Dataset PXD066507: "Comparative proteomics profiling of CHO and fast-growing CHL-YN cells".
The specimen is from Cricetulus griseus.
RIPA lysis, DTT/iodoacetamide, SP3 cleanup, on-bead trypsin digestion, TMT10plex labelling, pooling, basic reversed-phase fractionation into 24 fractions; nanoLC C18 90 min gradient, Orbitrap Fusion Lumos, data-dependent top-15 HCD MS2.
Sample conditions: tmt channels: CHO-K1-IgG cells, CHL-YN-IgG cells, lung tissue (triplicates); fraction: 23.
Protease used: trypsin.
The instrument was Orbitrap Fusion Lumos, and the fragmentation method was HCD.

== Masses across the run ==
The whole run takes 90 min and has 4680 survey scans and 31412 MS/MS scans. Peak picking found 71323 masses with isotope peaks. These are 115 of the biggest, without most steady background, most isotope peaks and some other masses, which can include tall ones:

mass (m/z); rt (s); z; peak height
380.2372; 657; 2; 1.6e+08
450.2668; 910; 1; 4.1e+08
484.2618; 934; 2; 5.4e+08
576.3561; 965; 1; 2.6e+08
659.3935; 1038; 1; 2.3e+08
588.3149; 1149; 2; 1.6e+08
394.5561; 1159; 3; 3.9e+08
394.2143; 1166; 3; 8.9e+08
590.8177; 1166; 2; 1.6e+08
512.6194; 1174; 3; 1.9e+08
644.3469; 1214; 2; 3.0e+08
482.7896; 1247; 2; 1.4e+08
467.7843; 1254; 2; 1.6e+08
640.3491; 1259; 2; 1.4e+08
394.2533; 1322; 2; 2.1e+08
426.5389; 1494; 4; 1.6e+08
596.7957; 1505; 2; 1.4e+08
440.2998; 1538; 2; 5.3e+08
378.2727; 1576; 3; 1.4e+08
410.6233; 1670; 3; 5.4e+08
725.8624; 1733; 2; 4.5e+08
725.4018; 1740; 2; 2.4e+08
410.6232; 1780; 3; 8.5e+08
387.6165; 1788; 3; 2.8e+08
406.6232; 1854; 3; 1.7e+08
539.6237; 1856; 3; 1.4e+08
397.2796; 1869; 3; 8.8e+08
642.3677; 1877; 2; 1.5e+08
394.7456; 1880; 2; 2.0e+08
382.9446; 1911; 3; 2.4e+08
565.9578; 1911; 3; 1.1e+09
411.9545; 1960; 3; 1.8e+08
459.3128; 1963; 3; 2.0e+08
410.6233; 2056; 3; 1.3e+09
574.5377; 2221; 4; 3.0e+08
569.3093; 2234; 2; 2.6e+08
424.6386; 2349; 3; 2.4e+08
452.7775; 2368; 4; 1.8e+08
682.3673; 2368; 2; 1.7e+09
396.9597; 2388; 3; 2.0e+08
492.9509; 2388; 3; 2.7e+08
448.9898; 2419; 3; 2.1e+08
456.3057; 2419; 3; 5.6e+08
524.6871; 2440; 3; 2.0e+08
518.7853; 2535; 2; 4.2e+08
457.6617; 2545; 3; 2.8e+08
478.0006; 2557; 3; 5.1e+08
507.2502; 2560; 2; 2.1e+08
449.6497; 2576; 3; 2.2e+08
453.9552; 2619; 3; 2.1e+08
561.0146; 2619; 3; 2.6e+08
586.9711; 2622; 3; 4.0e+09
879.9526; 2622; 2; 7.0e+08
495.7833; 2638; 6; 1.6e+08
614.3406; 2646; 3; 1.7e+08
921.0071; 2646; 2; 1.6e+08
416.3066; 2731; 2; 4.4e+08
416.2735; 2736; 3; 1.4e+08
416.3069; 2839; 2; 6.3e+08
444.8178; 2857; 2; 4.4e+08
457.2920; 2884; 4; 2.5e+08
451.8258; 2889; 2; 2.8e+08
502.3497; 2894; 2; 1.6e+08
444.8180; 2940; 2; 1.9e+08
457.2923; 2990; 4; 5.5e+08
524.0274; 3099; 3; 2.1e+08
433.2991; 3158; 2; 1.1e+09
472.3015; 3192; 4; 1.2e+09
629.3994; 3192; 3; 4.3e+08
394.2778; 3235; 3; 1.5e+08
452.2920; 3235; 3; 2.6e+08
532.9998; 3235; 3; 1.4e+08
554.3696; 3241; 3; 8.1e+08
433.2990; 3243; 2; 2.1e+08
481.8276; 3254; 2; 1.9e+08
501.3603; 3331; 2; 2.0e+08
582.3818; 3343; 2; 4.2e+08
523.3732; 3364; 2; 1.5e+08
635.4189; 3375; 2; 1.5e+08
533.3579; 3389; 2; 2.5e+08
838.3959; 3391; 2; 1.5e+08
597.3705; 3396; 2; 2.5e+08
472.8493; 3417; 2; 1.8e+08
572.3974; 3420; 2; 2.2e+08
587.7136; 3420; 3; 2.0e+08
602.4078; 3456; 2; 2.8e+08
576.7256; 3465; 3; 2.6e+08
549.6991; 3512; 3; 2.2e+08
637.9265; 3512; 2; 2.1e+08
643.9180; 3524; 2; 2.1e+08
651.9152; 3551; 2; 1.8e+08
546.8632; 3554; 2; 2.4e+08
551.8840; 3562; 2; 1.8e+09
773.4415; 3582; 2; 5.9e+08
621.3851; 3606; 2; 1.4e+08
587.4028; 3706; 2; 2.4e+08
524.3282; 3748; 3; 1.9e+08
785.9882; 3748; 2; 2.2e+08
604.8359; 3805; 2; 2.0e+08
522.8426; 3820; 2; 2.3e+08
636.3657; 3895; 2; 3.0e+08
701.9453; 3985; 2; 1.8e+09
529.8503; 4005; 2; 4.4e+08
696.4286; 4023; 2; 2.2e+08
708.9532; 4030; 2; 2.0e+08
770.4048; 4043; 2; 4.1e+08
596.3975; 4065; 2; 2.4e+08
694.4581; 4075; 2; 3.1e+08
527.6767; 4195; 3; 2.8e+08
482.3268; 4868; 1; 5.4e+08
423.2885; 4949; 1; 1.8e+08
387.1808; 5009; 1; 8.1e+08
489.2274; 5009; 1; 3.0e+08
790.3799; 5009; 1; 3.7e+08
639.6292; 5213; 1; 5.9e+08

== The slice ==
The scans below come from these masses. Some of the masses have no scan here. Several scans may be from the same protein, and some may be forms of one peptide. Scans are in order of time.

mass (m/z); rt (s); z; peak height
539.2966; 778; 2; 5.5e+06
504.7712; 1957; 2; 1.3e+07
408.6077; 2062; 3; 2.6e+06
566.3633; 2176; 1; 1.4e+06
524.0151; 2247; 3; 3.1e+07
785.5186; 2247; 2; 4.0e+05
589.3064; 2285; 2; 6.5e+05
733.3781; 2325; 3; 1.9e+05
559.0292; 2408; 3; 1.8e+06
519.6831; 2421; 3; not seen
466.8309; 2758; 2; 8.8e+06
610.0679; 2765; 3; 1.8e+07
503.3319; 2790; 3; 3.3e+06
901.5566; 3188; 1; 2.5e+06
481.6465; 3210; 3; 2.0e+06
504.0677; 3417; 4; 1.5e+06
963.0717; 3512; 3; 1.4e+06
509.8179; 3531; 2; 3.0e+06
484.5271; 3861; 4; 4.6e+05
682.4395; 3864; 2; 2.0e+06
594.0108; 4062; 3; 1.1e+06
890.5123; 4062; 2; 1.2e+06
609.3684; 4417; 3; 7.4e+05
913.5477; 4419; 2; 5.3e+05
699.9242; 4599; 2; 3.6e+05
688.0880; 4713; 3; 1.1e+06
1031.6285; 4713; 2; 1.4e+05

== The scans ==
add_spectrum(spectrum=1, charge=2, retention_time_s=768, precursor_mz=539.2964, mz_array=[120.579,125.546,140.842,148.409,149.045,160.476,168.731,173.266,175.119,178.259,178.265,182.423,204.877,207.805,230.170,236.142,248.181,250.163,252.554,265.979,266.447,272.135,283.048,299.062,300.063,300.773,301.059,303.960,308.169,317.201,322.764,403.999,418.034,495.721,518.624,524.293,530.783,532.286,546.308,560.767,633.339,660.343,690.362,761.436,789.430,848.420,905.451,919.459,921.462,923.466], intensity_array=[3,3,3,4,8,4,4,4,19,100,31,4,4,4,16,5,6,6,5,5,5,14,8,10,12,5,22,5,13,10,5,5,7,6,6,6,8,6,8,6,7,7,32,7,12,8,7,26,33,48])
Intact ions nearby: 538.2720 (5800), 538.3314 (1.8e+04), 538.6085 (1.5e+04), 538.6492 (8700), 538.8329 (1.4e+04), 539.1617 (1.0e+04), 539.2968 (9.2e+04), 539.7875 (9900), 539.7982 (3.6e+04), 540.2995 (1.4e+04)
Ions assigned:
175.119,y(1)
230.170,cleaved tag
272.135,y(2)-NH3
317.201,b(1)
530.783,precursor-NH3++
532.286,y(5)
546.308,b(3)
633.339,b(4)
660.343,y(6)
690.362,b(5)
761.436,a(6)
789.430,b(6)
Rank 1: (tmt)-STQSGVNR
Assignment confidence: probable, 95%
Other possibilities: none
Source protein: Zinc finger protein 638 isoform X7 (Znf638, A0A9J7H4C5)

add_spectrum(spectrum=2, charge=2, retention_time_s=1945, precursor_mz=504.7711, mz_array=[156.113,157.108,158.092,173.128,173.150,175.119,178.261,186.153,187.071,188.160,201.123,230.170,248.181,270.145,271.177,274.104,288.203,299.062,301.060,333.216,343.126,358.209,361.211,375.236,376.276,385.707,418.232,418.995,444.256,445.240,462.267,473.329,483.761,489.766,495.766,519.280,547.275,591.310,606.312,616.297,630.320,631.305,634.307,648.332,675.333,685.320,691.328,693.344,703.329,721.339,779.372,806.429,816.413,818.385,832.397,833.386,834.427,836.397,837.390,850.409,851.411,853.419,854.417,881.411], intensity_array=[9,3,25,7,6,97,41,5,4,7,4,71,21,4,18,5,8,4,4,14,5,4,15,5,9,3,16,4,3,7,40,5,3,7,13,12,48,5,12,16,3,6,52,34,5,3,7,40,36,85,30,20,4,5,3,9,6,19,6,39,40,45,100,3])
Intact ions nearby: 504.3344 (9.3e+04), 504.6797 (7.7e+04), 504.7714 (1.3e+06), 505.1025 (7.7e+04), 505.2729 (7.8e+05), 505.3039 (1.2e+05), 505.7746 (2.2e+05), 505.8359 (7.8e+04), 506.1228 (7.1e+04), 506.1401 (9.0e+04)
Ions assigned:
157.108,y(1)-H2O
158.092,y(1)-NH3
173.128,int. SL-CO
175.119,y(1)
187.071,int. GE
201.123,int. SL
230.170,cleaved tag
271.177,y(2)-NH3
274.104,int. GES
288.203,y(2)
333.216,a(1)
358.209,y(3)-NH3
361.211,b(1)
375.236,y(3)
418.232,b(2)
444.256,y(4)-H2O
445.240,y(4)-NH3
462.267,y(4)
495.766,precursor-H2O++
519.280,a(3)
547.275,b(3)
591.310,y(5)
606.312,a(4)
616.297,b(4)-H2O
630.320,y(6)-H2O
631.305,y(6)-NH3
634.307,b(4)
648.332,y(6)
693.344,a(5)
703.329,b(5)-H2O
721.339,b(5)
806.429,a(6)
816.413,b(6)-H2O
834.427,b(6)
Rank 1: (tmt)-MGESSLR
Assignment confidence: secure, 99%
Other possibilities: none
Source protein: SWI/SNF-related matrix-associated actin-dependent regulator of chromatin subfamily A member 5 isoform X2 (Smarca5, A0A9J7JHL2)

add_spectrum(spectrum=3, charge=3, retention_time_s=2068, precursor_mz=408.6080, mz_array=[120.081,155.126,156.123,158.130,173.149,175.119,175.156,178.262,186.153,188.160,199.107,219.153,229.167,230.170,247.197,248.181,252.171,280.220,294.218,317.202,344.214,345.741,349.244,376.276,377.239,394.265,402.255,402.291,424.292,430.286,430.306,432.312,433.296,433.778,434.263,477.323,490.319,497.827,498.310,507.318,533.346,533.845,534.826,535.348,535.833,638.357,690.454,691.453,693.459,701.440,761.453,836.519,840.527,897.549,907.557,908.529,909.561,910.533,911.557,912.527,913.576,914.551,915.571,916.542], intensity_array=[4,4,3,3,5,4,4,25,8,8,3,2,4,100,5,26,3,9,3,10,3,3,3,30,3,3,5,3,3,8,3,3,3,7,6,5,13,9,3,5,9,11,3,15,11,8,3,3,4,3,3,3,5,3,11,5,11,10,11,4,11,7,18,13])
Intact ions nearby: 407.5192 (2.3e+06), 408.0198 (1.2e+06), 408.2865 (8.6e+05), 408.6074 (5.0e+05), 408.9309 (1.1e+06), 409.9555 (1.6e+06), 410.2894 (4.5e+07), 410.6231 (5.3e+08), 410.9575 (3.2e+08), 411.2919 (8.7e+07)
Ions assigned: nothing assigned
Rank 1: unassigned

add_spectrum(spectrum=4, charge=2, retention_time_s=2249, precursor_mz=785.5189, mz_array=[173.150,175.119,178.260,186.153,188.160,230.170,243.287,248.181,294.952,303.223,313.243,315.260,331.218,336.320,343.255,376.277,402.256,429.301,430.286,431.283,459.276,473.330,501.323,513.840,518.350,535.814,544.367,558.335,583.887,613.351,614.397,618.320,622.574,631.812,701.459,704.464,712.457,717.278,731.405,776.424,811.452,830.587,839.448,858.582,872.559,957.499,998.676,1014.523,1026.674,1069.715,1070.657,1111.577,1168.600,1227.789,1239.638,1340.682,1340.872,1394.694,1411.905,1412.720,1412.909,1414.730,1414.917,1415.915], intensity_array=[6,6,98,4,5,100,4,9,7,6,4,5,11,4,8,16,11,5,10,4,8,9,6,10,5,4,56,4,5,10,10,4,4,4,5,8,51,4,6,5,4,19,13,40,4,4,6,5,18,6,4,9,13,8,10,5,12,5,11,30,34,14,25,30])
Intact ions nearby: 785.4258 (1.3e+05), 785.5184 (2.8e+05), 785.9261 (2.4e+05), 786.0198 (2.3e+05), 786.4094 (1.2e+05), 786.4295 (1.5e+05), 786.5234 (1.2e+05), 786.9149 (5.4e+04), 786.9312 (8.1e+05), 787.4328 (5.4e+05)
Ions assigned:
230.170,cleaved tag
315.260,a(1)
343.255,b(1)
376.277,y(1)
429.301,y(2)-H2O
430.286,b(2)
473.330,a(3)
501.323,b(3)
513.840,b(6)++
544.367,y(3)
614.397,y(8)++
712.457,y(5)
830.587,a(4)
858.582,b(4)
998.676,a(6)
1026.674,b(6)
1069.715,y(6)
1227.789,y(8)
Rank 1: (tmt)-LSAK(tmt)PAPAK(tmt)
Assignment confidence: secure, 98%
Other possibilities: none
Source protein: High mobility group nucleosomal binding domain 1 (LOC100754560, A0A8C2LL87)

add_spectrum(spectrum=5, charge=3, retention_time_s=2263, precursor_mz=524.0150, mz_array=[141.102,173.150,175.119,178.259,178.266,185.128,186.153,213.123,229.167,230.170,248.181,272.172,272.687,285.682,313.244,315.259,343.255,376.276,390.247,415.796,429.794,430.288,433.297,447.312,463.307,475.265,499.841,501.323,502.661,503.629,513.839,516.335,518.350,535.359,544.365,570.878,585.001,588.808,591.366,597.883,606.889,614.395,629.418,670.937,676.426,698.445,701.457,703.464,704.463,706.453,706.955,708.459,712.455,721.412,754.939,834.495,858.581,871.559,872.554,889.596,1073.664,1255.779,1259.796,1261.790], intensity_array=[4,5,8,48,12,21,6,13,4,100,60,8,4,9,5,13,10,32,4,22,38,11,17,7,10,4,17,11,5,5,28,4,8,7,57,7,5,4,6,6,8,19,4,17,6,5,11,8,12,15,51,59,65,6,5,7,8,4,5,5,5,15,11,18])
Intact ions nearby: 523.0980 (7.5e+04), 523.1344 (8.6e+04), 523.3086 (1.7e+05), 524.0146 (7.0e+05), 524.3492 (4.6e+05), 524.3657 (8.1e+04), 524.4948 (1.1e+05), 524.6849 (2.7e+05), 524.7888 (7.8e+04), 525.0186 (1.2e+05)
Same neutral mass as scan 4, at another charge and at about the same time. Recurring here: scan 4's b(2), b(3), b(4), b(6)++, y(1), y(3), y(5) and y(8)++.
Ions assigned:
230.170,cleaved tag
272.687,y(3)++
315.259,a(1)
343.255,b(1)
376.276,y(1)
429.794,b(4)++
430.288,b(2)
447.312,y(2)
501.323,b(3)
513.839,b(6)++
516.335,int. SAK(tmt)
535.359,y(6)++
544.365,y(3)
570.878,y(7)++
597.883,b(8)++
614.395,y(8)++
712.455,y(5)
858.581,b(4)
Rank 1: (tmt)-LSAK(tmt)PAPAK(tmt)
Assignment confidence: secure, 99%
Other possibilities: none
Source protein: High mobility group nucleosomal binding domain 1 (LOC100754560, A0A8C2LL87)

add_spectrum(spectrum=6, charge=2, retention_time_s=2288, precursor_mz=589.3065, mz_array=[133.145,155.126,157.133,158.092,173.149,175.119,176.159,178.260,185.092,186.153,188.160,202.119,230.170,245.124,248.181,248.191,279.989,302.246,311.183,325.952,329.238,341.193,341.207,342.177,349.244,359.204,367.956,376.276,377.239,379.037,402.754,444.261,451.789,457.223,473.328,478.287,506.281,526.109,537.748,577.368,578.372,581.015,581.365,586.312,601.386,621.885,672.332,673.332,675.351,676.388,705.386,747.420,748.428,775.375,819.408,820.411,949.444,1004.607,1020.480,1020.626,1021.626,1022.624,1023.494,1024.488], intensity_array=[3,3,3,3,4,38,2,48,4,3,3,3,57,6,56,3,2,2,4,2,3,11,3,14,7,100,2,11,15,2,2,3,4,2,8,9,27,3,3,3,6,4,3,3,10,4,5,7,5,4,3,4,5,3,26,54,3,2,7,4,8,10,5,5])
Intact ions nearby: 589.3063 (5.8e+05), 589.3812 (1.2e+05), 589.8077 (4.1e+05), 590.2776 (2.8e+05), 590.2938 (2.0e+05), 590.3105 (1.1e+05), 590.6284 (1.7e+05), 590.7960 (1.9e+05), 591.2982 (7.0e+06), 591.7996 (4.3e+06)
Ions assigned:
158.092,y(1)-NH3
175.119,y(1)
230.170,cleaved tag
245.124,y(2)-NH3
341.193,y(3)-H2O
342.177,y(3)-NH3
349.244,a(1)
359.204,y(3)
377.239,b(1)
478.287,a(2)
506.281,b(2)
672.332,y(6)
819.408,b(5)
Rank 1: (tmt)-FEPTDPSR
Assignment confidence: favoured, 70%
Other possibilities: other (outside chance, 30%)
Source protein: Anion exchange protein (Slc4a7, A0A9J7F1C7), if the peptide is right

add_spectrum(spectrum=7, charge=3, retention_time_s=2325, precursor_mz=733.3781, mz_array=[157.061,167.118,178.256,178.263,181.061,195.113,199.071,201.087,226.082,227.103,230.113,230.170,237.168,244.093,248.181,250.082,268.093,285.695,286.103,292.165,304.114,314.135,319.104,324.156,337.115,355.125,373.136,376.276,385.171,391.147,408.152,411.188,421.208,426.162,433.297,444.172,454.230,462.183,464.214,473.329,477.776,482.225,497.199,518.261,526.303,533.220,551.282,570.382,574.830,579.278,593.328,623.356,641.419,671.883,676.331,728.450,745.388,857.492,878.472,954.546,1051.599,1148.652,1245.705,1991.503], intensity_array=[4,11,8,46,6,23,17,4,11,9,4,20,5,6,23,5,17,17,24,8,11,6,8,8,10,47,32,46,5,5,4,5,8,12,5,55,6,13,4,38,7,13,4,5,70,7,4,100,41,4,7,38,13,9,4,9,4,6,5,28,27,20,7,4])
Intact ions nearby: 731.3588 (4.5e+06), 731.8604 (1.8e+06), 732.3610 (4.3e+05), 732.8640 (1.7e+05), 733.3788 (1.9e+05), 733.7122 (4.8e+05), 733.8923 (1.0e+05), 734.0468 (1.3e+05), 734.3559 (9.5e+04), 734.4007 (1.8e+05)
Ions assigned:
167.118,int. PP-CO
195.113,int. PP
199.071,b(2)-H2O
201.087,int. AE
227.103,int. EP
230.113,int. SAA
230.170,cleaved tag
237.168,y(2)++
285.695,y(3)++
286.103,b(3)-H2O
292.165,int. PPP
304.114,b(3)
314.135,int. PES
324.156,int. EPP
373.136,b(4)-H2O
376.276,y(1)
385.171,int. PESA
391.147,b(4)
411.188,int. PPES
421.208,int. EPPP
444.172,b(5)-H2O
462.183,b(5)
473.329,y(2)
477.776,y(7)++
482.225,int. PPESA
518.261,int. PPPPE
526.303,y(8)++
533.220,b(6)
570.382,y(3)
574.830,y(9)++
579.278,int. PPPESA
623.356,y(10)++
641.419,y(4)
671.883,y(11)++
728.450,y(5)
857.492,y(6)
954.546,y(7)
1051.599,y(8)
1148.652,y(9)
1245.705,y(10)
Rank 1: (ac)-SSSSAAEPPPPPPPESAPPK(tmt)
Assignment confidence: secure, 99%
Other possibilities: none
Source protein: SWI/SNF-related matrix-associated actin-dependent regulator of chromatin subfamily A member 5 isoform X2 (Smarca5, A0A9J7JHL2)

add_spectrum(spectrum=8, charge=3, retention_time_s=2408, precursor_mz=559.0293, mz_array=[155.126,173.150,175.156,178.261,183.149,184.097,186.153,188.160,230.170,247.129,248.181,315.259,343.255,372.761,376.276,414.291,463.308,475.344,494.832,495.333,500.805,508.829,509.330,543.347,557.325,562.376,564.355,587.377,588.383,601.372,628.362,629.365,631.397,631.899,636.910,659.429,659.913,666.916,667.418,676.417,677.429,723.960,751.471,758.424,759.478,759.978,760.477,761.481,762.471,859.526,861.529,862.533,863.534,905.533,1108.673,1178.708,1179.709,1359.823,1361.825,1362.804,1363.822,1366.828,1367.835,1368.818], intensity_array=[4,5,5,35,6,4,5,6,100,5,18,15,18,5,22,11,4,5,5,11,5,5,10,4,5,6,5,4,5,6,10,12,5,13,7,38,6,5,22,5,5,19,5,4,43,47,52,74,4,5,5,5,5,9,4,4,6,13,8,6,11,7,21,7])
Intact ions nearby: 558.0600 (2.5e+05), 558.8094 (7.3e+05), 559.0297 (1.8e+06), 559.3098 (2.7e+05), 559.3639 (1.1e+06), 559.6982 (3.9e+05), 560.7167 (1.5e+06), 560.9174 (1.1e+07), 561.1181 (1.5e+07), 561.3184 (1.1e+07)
Ions assigned:
230.170,cleaved tag
315.259,a(1)
343.255,b(1)
376.276,y(1)
414.291,b(2)
475.344,y(2)
508.829,b(6)++
562.376,y(3)
631.397,y(8)++
659.429,y(4)
666.916,y(9)++
Rank 1: (tmt)-LASGTK(tmt)PSVK(tmt)
Assignment confidence: secure, 98%
Other possibilities: none
Source protein: Zinc finger protein 638 isoform X7 (Znf638, A0A9J7H4C5)

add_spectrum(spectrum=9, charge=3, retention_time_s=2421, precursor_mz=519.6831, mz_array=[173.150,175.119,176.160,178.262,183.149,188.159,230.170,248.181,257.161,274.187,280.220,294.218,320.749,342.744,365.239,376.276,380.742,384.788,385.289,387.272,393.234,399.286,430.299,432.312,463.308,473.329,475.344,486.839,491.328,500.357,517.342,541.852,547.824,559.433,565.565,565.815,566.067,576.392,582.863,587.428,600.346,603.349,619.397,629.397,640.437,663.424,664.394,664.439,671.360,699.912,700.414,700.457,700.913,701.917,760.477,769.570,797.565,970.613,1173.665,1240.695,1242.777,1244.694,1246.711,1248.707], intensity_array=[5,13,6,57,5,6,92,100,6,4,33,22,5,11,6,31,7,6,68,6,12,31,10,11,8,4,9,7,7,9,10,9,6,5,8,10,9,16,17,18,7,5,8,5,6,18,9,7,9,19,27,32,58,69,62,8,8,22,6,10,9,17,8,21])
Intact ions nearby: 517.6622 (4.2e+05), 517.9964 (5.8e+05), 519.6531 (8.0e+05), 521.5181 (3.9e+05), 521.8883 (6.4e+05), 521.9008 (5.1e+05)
Ions assigned:
230.170,cleaved tag
294.218,b(1)++
342.744,b(2)++
376.276,y(1)
380.742,y(5)++
399.286,b(3)++
475.344,y(2)
491.328,b(5)++
541.852,b(6)++
559.433,a(1)
576.392,y(3)
587.428,b(1)
663.424,y(4)
760.477,y(5)
769.570,a(3)
797.565,b(3)
970.613,y(7)
Rank 1: (tmt)-K(tmt)PIPSTVK(tmt)
Assignment confidence: secure, 99%
Other possibilities: none
Source protein: Collagen alpha-3(IV) chain isoform X2 (Col4a3, A0A9J7GQ84)

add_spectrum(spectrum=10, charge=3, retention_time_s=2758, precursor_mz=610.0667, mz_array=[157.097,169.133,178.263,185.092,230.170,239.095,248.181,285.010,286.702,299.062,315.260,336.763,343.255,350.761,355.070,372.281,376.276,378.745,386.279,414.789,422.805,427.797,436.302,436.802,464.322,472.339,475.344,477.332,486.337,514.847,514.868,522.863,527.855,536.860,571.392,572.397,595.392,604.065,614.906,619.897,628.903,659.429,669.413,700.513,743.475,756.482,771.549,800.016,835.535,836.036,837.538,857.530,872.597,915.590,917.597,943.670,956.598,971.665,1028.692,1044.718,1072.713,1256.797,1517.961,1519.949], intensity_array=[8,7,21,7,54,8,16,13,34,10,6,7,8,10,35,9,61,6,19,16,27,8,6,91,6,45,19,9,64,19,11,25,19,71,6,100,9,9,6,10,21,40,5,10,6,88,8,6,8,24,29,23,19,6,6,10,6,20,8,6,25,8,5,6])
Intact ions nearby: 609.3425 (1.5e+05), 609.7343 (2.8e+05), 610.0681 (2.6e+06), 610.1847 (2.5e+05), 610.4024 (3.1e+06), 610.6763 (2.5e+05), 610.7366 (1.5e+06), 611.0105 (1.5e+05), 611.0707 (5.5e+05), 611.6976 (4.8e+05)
Ions assigned:
157.097,int. PS-CO
185.092,int. PS
230.170,cleaved tag
286.702,y(3)++
315.260,a(1)
343.255,b(1)
350.761,b(2)++
376.276,y(1)
378.745,y(5)++
386.279,b(3)++
427.797,b(4)-H2O++
436.802,b(4)++
475.344,y(2)
477.332,b(5)-H2O++
486.337,b(5)++
527.855,b(6)-H2O++
536.860,b(6)++
572.397,y(3)
604.065,precursor-H2O+++
619.897,b(8)-H2O++
628.903,b(8)++
659.429,y(4)
700.513,b(2)
743.475,y(10)++
756.482,y(5)
771.549,b(3)
857.530,y(6)
872.597,b(4)
943.670,a(5)
956.598,y(7)
971.665,b(5)
1044.718,a(6)
1072.713,b(6)
1256.797,b(8)
Rank 1: (tmt)-LK(tmt)ATVTPSPVK(tmt)
Assignment confidence: secure, 99%
Other possibilities: none
Source protein: Nuclear ubiquitous casein and cyclin-dependent kinase substrate 1 isoform X3 (Nucks1, A0A9J7G189)

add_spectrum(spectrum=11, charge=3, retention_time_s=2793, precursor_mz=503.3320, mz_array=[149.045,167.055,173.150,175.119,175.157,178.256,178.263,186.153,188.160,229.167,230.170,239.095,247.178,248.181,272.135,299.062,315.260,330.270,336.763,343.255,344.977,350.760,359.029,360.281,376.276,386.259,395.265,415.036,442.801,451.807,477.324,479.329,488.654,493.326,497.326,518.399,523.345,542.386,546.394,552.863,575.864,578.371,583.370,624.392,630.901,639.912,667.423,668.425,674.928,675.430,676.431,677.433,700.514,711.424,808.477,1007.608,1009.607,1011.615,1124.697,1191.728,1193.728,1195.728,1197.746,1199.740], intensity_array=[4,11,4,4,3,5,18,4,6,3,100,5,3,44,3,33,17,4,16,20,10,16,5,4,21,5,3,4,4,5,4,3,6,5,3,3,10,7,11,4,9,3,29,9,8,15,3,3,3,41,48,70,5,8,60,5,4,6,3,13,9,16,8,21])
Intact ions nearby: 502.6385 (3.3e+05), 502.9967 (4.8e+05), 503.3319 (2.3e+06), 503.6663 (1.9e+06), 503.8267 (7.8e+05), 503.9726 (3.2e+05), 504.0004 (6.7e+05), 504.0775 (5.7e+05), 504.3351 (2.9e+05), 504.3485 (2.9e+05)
Ions assigned:
230.170,cleaved tag
315.260,a(1)
343.255,b(1)
350.760,b(2)++
376.276,y(1)
442.801,b(4)++
493.326,b(5)++
497.326,precursor-H2O+++
523.345,y(2)
583.370,y(6)++
624.392,y(3)
700.514,b(2)
711.424,y(4)
808.477,y(5)
Rank 1: (tmt)-IK(tmt)PSTFK(tmt)
Assignment confidence: secure, 99%
Other possibilities: none
Source protein: Zinc finger protein 638 isoform X7 (Znf638, A0A9J7H4C5)

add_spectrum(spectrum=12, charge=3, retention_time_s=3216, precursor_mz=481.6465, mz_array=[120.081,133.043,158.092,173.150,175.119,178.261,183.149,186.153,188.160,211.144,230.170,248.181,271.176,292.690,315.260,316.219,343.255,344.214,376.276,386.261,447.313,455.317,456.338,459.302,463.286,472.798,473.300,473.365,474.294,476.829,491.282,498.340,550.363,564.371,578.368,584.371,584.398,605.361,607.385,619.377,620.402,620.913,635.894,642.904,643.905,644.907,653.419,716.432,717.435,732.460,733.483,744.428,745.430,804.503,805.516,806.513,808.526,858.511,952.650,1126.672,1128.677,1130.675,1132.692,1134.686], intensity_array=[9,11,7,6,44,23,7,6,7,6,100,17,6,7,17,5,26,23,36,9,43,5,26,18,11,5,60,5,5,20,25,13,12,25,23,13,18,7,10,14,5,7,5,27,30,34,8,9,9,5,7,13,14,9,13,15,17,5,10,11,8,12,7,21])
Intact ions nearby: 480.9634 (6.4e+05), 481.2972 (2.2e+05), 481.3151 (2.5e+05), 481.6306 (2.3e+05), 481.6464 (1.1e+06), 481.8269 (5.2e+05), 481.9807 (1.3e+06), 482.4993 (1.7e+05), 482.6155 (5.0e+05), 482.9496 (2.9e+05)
Ions assigned:
120.081,imm. F
158.092,y(1)-NH3
175.119,y(1)
230.170,cleaved tag
271.176,y(2)-NH3
316.219,a(1)
344.214,b(1)
463.286,a(2)
473.300,b(4)++
476.829,y(6)++
491.282,b(2)
498.340,y(4)
550.363,y(7)++
578.368,b(6)++
952.650,y(6)
Rank 1: (tmt)-NFPK(tmt)PLLR
Assignment confidence: secure, 99%
Other possibilities: none
Source protein: Zinc finger protein 638 isoform X7 (Znf638, A0A9J7H4C5)

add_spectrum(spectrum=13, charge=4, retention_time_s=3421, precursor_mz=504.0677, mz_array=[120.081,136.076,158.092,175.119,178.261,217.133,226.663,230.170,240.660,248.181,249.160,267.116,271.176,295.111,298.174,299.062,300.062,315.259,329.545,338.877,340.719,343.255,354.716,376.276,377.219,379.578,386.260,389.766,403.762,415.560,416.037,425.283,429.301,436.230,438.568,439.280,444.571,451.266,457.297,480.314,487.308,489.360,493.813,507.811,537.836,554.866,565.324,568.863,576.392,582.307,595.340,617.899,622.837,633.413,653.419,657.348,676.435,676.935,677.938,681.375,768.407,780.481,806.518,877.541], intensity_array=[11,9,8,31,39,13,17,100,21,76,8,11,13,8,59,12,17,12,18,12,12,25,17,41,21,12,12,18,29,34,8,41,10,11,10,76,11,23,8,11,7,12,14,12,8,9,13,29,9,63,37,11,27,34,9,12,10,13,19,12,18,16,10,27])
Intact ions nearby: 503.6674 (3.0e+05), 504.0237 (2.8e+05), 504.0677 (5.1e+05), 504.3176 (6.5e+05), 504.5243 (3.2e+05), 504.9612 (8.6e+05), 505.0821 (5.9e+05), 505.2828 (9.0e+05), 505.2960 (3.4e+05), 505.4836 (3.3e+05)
Ions assigned:
120.081,imm. F
230.170,cleaved tag
240.660,b(2)++
298.174,b(3)++
315.259,a(1)
343.255,b(1)
354.716,b(4)++
376.276,y(1)
379.578,b(6)+++
480.314,b(2)
489.360,y(2)
568.863,b(6)++
576.392,y(3)
595.340,b(3)
617.899,y(7)++
633.413,y(4)
653.419,y(8)++
780.481,y(5)
877.541,y(6)
Rank 1: (tmt)-IHDLAK(tmt)PFGSLK(tmt)
Assignment confidence: secure, 99%
Other possibilities: none
Source protein: Zinc finger protein 638 isoform X7 (Znf638, A0A9J7H4C5)

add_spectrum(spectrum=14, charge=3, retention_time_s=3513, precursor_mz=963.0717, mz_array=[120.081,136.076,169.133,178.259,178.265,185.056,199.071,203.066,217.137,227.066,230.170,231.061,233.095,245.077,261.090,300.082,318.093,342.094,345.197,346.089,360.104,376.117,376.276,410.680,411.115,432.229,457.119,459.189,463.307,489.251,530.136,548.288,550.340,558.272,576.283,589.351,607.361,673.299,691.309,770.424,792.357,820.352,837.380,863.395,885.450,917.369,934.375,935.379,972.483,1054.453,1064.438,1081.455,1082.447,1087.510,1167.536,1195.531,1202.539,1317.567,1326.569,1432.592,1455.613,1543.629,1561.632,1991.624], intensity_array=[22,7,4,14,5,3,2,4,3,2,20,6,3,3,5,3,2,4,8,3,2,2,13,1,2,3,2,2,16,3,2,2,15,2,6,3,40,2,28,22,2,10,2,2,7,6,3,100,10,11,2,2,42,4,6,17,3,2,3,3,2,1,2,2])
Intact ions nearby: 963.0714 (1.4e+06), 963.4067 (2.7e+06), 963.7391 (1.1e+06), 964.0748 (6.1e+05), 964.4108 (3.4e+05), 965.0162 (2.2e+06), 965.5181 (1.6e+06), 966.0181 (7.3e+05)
Ions assigned:
120.081,imm. F
136.076,imm. Y
185.056,int. SD-H2O
203.066,int. SD
227.066,int. DE-H2O
230.170,cleaved tag
231.061,int. DD
233.095,int. ME-CO
245.077,int. DE
261.090,int. ME
300.082,int. DDS-H2O
318.093,int. DDS
342.094,int. DED-H2O
345.197,b(1)
346.089,int. DDD
360.104,int. DED
376.117,int. MED
376.276,y(1)
432.229,b(2)
463.307,y(2)
489.251,b(3)
548.288,a(4)
550.340,y(3)
558.272,b(4)-H2O
576.283,b(4)
589.351,y(4)-H2O
607.361,y(4)
673.299,b(5)-H2O
691.309,b(5)
770.424,y(5)
792.357,a(6)
820.352,b(6)
885.450,y(6)
917.369,b(7)-H2O
935.379,b(7)
972.483,y(7)
1054.453,a(8)
1064.438,b(8)-H2O
1082.447,b(8)
1087.510,y(8)
1167.536,a(9)
1195.531,b(9)
1202.539,y(9)
1317.567,y(10)
1326.569,b(10)
1432.592,y(11)
1455.613,b(11)
1543.629,y(12)-H2O
1561.632,y(12)
Rank 1: (tmt)-DSGSDEDFLMEDDDDSDYGSSK(tmt)
Assignment confidence: secure, 99%
Other possibilities: none
Source protein: Nuclear ubiquitous casein and cyclin-dependent kinase substrate 1 isoform X3 (Nucks1, A0A9J7G189)

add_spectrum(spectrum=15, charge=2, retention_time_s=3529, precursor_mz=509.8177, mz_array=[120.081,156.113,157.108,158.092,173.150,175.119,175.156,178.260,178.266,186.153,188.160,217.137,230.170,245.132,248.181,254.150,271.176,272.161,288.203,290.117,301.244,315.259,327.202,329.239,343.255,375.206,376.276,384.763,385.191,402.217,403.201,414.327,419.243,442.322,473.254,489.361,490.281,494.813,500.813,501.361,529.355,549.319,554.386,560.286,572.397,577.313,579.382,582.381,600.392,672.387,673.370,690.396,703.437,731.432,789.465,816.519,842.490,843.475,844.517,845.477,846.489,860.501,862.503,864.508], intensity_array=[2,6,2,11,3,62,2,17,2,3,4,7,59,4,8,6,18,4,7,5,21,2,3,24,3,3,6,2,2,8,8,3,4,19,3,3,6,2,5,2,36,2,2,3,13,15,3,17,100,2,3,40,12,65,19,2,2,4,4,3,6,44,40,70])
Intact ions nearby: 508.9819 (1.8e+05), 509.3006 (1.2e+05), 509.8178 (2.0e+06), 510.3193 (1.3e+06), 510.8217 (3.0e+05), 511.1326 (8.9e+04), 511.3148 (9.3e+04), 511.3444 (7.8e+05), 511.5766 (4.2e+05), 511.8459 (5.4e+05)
Ions assigned:
157.108,y(1)-H2O
158.092,y(1)-NH3
175.119,y(1)
217.137,int. MI-CO
230.170,cleaved tag
245.132,int. MI
254.150,int. LSA-H2O
271.176,y(2)-NH3
272.161,int. LSA
288.203,y(2)
290.117,int. SAM
301.244,a(1)
329.239,b(1)
402.217,y(3)-NH3
403.201,int. LSAM
414.327,a(2)
419.243,y(3)
442.322,b(2)
473.254,y(4)-NH3
490.281,y(4)
500.813,precursor-H2O++
501.361,a(3)
529.355,b(3)
560.286,y(5)-NH3
572.397,a(4)
577.313,y(5)
582.381,b(4)-H2O
600.392,b(4)
672.387,y(6)-H2O
673.370,y(6)-NH3
690.396,y(6)
703.437,a(5)
731.432,b(5)
816.519,a(6)
844.517,b(6)
Rank 1: (tmt)-VLSAMIR
Assignment confidence: secure, 99%
Other possibilities: none
Source protein: 2'-deoxynucleoside 5'-phosphate N-hydrolase 1 (Dnph1, G3HYT5)

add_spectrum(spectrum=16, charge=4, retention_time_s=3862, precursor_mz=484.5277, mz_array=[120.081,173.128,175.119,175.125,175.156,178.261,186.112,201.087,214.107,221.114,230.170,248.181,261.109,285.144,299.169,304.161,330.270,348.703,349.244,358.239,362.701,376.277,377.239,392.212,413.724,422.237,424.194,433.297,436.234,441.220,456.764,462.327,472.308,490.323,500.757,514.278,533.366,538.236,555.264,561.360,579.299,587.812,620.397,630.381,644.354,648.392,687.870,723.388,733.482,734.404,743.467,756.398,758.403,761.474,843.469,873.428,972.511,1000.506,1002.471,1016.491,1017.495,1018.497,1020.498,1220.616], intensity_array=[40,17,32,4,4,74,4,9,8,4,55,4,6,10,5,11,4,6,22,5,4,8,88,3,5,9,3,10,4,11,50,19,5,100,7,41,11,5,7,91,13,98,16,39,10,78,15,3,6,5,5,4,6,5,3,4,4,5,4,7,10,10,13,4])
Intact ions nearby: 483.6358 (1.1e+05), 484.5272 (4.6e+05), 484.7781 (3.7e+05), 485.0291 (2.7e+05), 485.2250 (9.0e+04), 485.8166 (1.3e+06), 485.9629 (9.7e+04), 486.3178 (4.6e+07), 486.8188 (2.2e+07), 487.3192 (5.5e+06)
Ions assigned:
120.081,imm. F
175.119,y(1)
221.114,y(3)++
230.170,cleaved tag
304.161,y(2)
349.244,a(1)
377.239,b(1)
392.212,y(7)+++
424.194,y(3)-NH3
441.220,y(3)
456.764,y(5)++
462.327,a(2)
472.308,b(2)-H2O
490.323,b(2)
514.278,y(6)++
533.366,a(3)
538.236,y(4)-NH3
555.264,y(4)
561.360,b(3)
579.299,y(7)-NH3++
587.812,y(7)++
620.397,a(4)
630.381,b(4)-H2O
644.354,y(8)++
648.392,b(4)
687.870,y(9)++
723.388,y(10)++
733.482,a(5)
734.404,int. FDK(tmt)N
743.467,b(5)-H2O
761.474,b(5)
Rank 1: (tmt)-FLASIFDK(tmt)NHER
Assignment confidence: secure, 99%
Other possibilities: none
Source protein: Ubiquitin-conjugating enzyme E2 Q2 (A0A8C2MEA9)

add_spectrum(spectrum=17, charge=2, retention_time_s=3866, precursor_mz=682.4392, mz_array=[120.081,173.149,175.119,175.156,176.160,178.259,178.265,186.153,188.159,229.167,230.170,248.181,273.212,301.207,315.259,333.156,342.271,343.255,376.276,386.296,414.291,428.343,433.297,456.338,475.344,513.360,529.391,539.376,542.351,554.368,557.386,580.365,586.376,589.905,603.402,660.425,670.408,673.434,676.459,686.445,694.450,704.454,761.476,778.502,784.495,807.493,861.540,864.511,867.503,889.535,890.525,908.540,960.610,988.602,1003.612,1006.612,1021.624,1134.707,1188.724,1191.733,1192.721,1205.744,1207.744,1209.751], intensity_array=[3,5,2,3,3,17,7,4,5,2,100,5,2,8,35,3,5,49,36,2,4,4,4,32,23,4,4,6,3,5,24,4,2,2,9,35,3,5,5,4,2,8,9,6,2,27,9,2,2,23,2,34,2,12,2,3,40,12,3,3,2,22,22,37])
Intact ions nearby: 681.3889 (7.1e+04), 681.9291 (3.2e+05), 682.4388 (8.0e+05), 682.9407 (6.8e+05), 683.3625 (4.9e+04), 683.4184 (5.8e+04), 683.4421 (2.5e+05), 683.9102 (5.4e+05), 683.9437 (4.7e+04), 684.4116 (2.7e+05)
Ions assigned:
120.081,imm. F
230.170,cleaved tag
315.259,a(1)
333.156,int. FGQ
343.255,b(1)
376.276,y(1)
428.343,a(2)
456.338,b(2)
475.344,y(2)
529.391,a(3)
539.376,b(3)-H2O
557.386,b(3)
586.376,y(3)-NH3
603.402,y(3)
660.425,y(4)
673.434,precursor-H2O++
676.459,a(4)
686.445,b(4)-H2O
704.454,b(4)
761.476,b(5)
807.493,y(5)
861.540,a(6)
889.535,b(6)
890.525,y(6)-H2O
908.540,y(6)
960.610,a(7)
988.602,b(7)
1003.612,y(7)-H2O
1021.624,y(7)
Rank 1: (tmt)-ILTFGQVK(tmt)
Assignment confidence: secure, 99%
Other possibilities: none
Source protein: Phosphatidylserine decarboxylase proenzyme, mitochondrial (Pisd, P27465)

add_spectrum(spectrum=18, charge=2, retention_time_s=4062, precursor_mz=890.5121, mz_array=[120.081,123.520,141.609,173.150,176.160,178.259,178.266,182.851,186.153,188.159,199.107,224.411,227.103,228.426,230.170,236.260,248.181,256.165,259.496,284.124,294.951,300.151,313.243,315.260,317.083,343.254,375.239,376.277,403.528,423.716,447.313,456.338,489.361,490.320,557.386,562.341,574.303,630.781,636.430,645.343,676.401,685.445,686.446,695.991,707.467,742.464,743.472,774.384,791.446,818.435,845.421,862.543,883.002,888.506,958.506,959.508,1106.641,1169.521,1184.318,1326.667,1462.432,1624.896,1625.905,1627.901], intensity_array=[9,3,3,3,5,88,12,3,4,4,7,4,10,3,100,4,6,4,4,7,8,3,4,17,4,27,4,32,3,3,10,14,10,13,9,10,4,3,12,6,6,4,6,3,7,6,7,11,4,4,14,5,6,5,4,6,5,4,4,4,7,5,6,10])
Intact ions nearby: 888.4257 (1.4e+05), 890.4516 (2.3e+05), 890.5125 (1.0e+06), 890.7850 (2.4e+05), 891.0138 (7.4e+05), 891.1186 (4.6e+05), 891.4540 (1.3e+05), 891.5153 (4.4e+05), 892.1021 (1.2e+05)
Ions assigned:
120.081,imm. F
230.170,cleaved tag
315.260,a(1)
343.254,b(1)
376.277,y(1)
456.338,b(2)
490.320,y(2)
557.386,b(3)
676.401,y(3)
685.445,b(4)
742.464,b(5)
Rank 1: (tmt)-LLTQGFTNWNK(tmt)
Assignment confidence: secure, 99%
Other possibilities: none
Source protein: SWI/SNF-related matrix-associated actin-dependent regulator of chromatin subfamily A member 5 isoform X2 (Smarca5, A0A9J7JHL2)

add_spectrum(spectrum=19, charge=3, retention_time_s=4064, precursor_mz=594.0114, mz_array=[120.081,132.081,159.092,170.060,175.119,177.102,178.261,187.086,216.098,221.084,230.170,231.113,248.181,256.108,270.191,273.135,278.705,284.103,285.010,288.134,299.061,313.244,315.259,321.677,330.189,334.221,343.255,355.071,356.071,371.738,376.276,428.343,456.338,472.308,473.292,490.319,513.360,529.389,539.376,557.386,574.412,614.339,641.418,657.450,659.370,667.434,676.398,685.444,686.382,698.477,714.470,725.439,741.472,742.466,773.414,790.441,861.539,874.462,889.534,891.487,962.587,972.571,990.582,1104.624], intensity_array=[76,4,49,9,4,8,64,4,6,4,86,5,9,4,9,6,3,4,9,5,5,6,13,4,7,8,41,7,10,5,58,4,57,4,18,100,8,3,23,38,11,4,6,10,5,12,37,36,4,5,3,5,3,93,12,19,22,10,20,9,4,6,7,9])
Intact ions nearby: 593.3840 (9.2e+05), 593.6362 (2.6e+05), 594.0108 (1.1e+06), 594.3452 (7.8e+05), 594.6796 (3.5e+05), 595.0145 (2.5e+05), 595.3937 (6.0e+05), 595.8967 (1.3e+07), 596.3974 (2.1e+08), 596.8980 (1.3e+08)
Same neutral mass as scan 18, at another charge and at about the same time. Shared peaks include that scan's b(1), b(2), b(3), b(4), b(5), y(1), y(2) and y(3).
Ions assigned:
120.081,imm. F
159.092,imm. W
216.098,int. TN
230.170,cleaved tag
315.259,a(1)
330.189,y(3)-NH3++
343.255,b(1)
376.276,y(1)
428.343,a(2)
456.338,b(2)
472.308,y(2)-H2O
473.292,y(2)-NH3
490.319,y(2)
529.389,a(3)
539.376,b(3)-H2O
557.386,b(3)
657.450,a(4)
659.370,y(3)-NH3
667.434,b(4)-H2O
676.398,y(3)
685.444,b(4)
714.470,a(5)
725.439,b(5)-NH3
742.466,b(5)
773.414,y(4)-NH3
790.441,y(4)
861.539,a(6)
874.462,y(5)-NH3
889.534,b(6)
891.487,y(5)
962.587,a(7)
972.571,b(7)-H2O
990.582,b(7)
1104.624,b(8)
Rank 1: (tmt)-LLTQGFTNWNK(tmt)
Assignment confidence: secure, 99%
Other possibilities: none
Source protein: SWI/SNF-related matrix-associated actin-dependent regulator of chromatin subfamily A member 5 isoform X2 (Smarca5, A0A9J7JHL2)

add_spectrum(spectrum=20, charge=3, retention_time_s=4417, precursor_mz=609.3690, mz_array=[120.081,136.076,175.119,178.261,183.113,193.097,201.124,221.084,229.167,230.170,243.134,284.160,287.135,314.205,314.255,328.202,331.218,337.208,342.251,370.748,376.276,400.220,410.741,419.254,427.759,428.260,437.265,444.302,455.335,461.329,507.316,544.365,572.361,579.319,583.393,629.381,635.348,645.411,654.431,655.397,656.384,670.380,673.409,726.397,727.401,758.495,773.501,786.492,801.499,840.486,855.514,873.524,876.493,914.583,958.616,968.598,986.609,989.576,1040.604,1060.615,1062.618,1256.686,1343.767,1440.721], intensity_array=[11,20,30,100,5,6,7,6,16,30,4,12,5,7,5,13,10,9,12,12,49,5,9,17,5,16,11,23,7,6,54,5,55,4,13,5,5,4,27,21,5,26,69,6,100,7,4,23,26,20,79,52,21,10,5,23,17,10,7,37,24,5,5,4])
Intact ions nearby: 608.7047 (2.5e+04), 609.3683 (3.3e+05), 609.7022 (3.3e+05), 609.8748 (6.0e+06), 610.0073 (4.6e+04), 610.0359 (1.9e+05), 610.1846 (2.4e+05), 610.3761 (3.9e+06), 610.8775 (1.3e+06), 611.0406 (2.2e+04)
Ions assigned:
136.076,imm. Y
183.113,int. IS-H2O
201.124,int. IS
230.170,cleaved tag
314.205,int. ISL
331.218,b(1)
376.276,y(1)
444.302,b(2)
507.316,y(2)
544.365,a(3)
572.361,b(3)
645.411,a(4)
655.397,b(4)-H2O
656.384,b(4)-NH3
670.380,y(3)
673.409,b(4)
727.401,y(4)
758.495,a(5)
786.492,b(5)
840.486,y(5)
855.514,b(6)-H2O
873.524,b(6)
958.616,a(7)
968.598,b(7)-H2O
986.609,b(7)
1040.604,y(7)
Rank 1: (tmt)-TLQTISLLGYMK(tmt)
Assignment confidence: secure, 99%
Other possibilities: none
Source protein: SWI/SNF-related matrix-associated actin-dependent regulator of chromatin subfamily A member 5 isoform X2 (Smarca5, A0A9J7JHL2)

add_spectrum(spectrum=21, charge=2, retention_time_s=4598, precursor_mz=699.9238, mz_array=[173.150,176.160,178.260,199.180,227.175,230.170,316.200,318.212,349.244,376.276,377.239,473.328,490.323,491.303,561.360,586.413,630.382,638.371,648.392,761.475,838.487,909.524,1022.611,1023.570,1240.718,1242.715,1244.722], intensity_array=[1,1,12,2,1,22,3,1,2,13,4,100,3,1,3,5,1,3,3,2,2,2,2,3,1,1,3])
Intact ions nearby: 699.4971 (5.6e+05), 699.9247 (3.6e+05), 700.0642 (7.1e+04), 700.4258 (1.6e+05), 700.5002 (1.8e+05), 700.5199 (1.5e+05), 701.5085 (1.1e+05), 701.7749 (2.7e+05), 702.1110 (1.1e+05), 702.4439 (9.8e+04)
Relative to scan 16, this peptide measures about 536.25 Da lighter. Recurring here: that scan's b(1), b(2), b(3), b(4) and b(5).
Ions assigned:
230.170,cleaved tag
349.244,a(1)
376.276,y(1)
377.239,b(1)
490.323,b(2)
491.303,y(2)
561.360,b(3)
630.382,b(4)-H2O
638.371,y(3)
648.392,b(4)
761.475,b(5)
838.487,y(5)
909.524,y(6)
1022.611,y(7)
1023.570,b(7)
Rank 1: (tmt)-FLASIFDK(tmt)
Assignment confidence: secure, 99%
Other possibilities: none
Source protein: Ubiquitin-conjugating enzyme E2 Q2 (A0A8C2MEA9)

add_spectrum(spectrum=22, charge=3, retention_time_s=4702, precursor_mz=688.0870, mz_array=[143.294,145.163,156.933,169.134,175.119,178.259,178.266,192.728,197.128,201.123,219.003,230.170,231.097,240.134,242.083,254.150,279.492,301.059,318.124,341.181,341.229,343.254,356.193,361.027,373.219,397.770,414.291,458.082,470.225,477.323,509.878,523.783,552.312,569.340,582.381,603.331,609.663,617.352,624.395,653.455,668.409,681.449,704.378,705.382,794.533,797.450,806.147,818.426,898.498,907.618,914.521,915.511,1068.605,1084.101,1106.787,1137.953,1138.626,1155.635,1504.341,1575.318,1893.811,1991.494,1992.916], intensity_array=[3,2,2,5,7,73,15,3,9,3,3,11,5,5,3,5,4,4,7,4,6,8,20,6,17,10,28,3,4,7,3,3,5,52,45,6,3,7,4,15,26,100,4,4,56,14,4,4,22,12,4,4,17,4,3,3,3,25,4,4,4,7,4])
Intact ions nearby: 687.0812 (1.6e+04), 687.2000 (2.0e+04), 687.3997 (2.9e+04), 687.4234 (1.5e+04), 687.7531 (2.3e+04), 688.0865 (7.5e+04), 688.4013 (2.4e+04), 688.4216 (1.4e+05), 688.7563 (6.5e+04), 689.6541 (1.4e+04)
Ions assigned:
169.134,int. VP-CO
175.119,y(1)
197.128,int. VP
201.123,int. LS
230.170,cleaved tag
231.097,int. TE
240.134,int. APA
343.254,b(1)
356.193,y(3)-NH3
373.219,y(3)
414.291,b(2)
552.312,y(5)-NH3
569.340,y(5)
582.381,b(4)
653.455,a(5)
668.409,y(6)
681.449,b(5)
794.533,b(6)
797.450,y(7)
898.498,y(8)
907.618,b(7)
1068.605,y(10)
1155.635,y(11)
Rank 1: (tmt)-LAPAVLLSGLTEVPVPTR
Assignment confidence: secure, 99%
Other possibilities: none
Source protein: Anion exchange protein (Slc4a7, A0A9J7F1C7)

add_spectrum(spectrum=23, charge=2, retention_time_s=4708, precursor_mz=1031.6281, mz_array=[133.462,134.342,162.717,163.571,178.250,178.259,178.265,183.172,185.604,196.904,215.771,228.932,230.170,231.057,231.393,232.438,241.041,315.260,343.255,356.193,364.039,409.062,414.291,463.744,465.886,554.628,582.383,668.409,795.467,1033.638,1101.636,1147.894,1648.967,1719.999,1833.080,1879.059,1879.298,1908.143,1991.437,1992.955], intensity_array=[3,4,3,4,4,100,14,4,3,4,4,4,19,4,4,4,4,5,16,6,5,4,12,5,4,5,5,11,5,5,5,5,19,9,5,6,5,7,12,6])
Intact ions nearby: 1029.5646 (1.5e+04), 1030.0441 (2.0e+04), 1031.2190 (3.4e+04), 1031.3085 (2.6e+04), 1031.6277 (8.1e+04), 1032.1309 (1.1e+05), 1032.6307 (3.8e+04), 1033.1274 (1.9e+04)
The same neutral mass as scan 22, in a different charge state and at about the same time. The peaks in common include scan 22's b(1), b(2), b(4) and y(6).
Ions assigned:
230.170,cleaved tag
315.260,a(1)
343.255,b(1)
356.193,y(3)-NH3
414.291,b(2)
582.383,b(4)
668.409,y(6)
1648.967,y(16)
1719.999,y(17)
Rank 1: (tmt)-LAPAVLLSGLTEVPVPTR
Assignment confidence: uncertain, 60%
Other possibilities: other (uncertain, 40%)
Source protein: Anion exchange protein (Slc4a7, A0A9J7F1C7), if the peptide is right

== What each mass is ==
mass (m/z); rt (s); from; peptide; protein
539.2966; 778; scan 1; (tmt)-STQSGVNR; Znf638
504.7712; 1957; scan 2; (tmt)-MGESSLR; Smarca5
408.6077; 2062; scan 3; not assigned; -
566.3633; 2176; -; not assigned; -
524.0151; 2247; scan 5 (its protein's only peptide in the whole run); (tmt)-LSAK(tmt)PAPAK(tmt); High mobility group nucleosomal binding domain 1 (A0A8C2LL87) (rests on one peptide)
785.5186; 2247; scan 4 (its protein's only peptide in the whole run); (tmt)-LSAK(tmt)PAPAK(tmt); High mobility group nucleosomal binding domain 1 (A0A8C2LL87) (rests on one peptide)
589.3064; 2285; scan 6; (tmt)-FEPTDPSR (uncertain); Slc4a7, if the peptide is right
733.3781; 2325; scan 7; (ac)-SSSSAAEPPPPPPPESAPPK(tmt); Smarca5
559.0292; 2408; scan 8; (tmt)-LASGTK(tmt)PSVK(tmt); Znf638
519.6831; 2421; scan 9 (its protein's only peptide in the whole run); (tmt)-K(tmt)PIPSTVK(tmt); Col4a3 (rests on one peptide)
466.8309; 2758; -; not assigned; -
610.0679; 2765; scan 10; (tmt)-LK(tmt)ATVTPSPVK(tmt); Nucks1
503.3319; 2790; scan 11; (tmt)-IK(tmt)PSTFK(tmt); Znf638
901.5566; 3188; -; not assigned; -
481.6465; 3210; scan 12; (tmt)-NFPK(tmt)PLLR; Znf638
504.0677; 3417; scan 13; (tmt)-IHDLAK(tmt)PFGSLK(tmt); Znf638
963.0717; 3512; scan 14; (tmt)-DSGSDEDFLMEDDDDSDYGSSK(tmt); Nucks1
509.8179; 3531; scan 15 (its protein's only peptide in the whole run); (tmt)-VLSAMIR; Dnph1 (rests on one peptide)
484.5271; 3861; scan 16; (tmt)-FLASIFDK(tmt)NHER; Ubiquitin-conjugating enzyme E2 Q2 (A0A8C2MEA9)
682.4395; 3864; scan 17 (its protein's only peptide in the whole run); (tmt)-ILTFGQVK(tmt); Pisd (rests on one peptide)
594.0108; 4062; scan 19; (tmt)-LLTQGFTNWNK(tmt); Smarca5
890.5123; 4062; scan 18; (tmt)-LLTQGFTNWNK(tmt); Smarca5
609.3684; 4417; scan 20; (tmt)-TLQTISLLGYMK(tmt); Smarca5
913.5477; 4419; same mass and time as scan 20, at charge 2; (tmt)-TLQTISLLGYMK(tmt); Smarca5
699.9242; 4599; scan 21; (tmt)-FLASIFDK(tmt); Ubiquitin-conjugating enzyme E2 Q2 (A0A8C2MEA9)
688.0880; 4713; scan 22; (tmt)-LAPAVLLSGLTEVPVPTR; Slc4a7
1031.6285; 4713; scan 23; (tmt)-LAPAVLLSGLTEVPVPTR (uncertain); Slc4a7, if the peptide is right

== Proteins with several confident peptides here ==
- Scans 1, 8, 11, 12 and 13: 5 peptides of Zinc finger protein 638 isoform X7 (Znf638, A0A9J7H4C5). These scans cover residues 611-620, 798-804, 909-920, 1404-1411 and 1444-1451 of its 1954 residues.
- Scans 2, 7, 18, 19 and 20: 4 peptides of SWI/SNF-related matrix-associated actin-dependent regulator of chromatin subfamily A member 5 isoform X2 (Smarca5, A0A9J7JHL2). These scans cover residues 2-21, 220-231, 703-709 and 845-855 of its 1060 residues.
- Scans 10 and 14: 2 peptides of Nuclear ubiquitous casein and cyclin-dependent kinase substrate 1 isoform X3 (Nucks1, A0A9J7G189). These scans cover residues 129-150 and 174-184 of its 243 residues.
- Scans 16 and 21: 2 peptides of Ubiquitin-conjugating enzyme E2 Q2 (A0A8C2MEA9). These scans cover residues 12-23 of its 380 residues.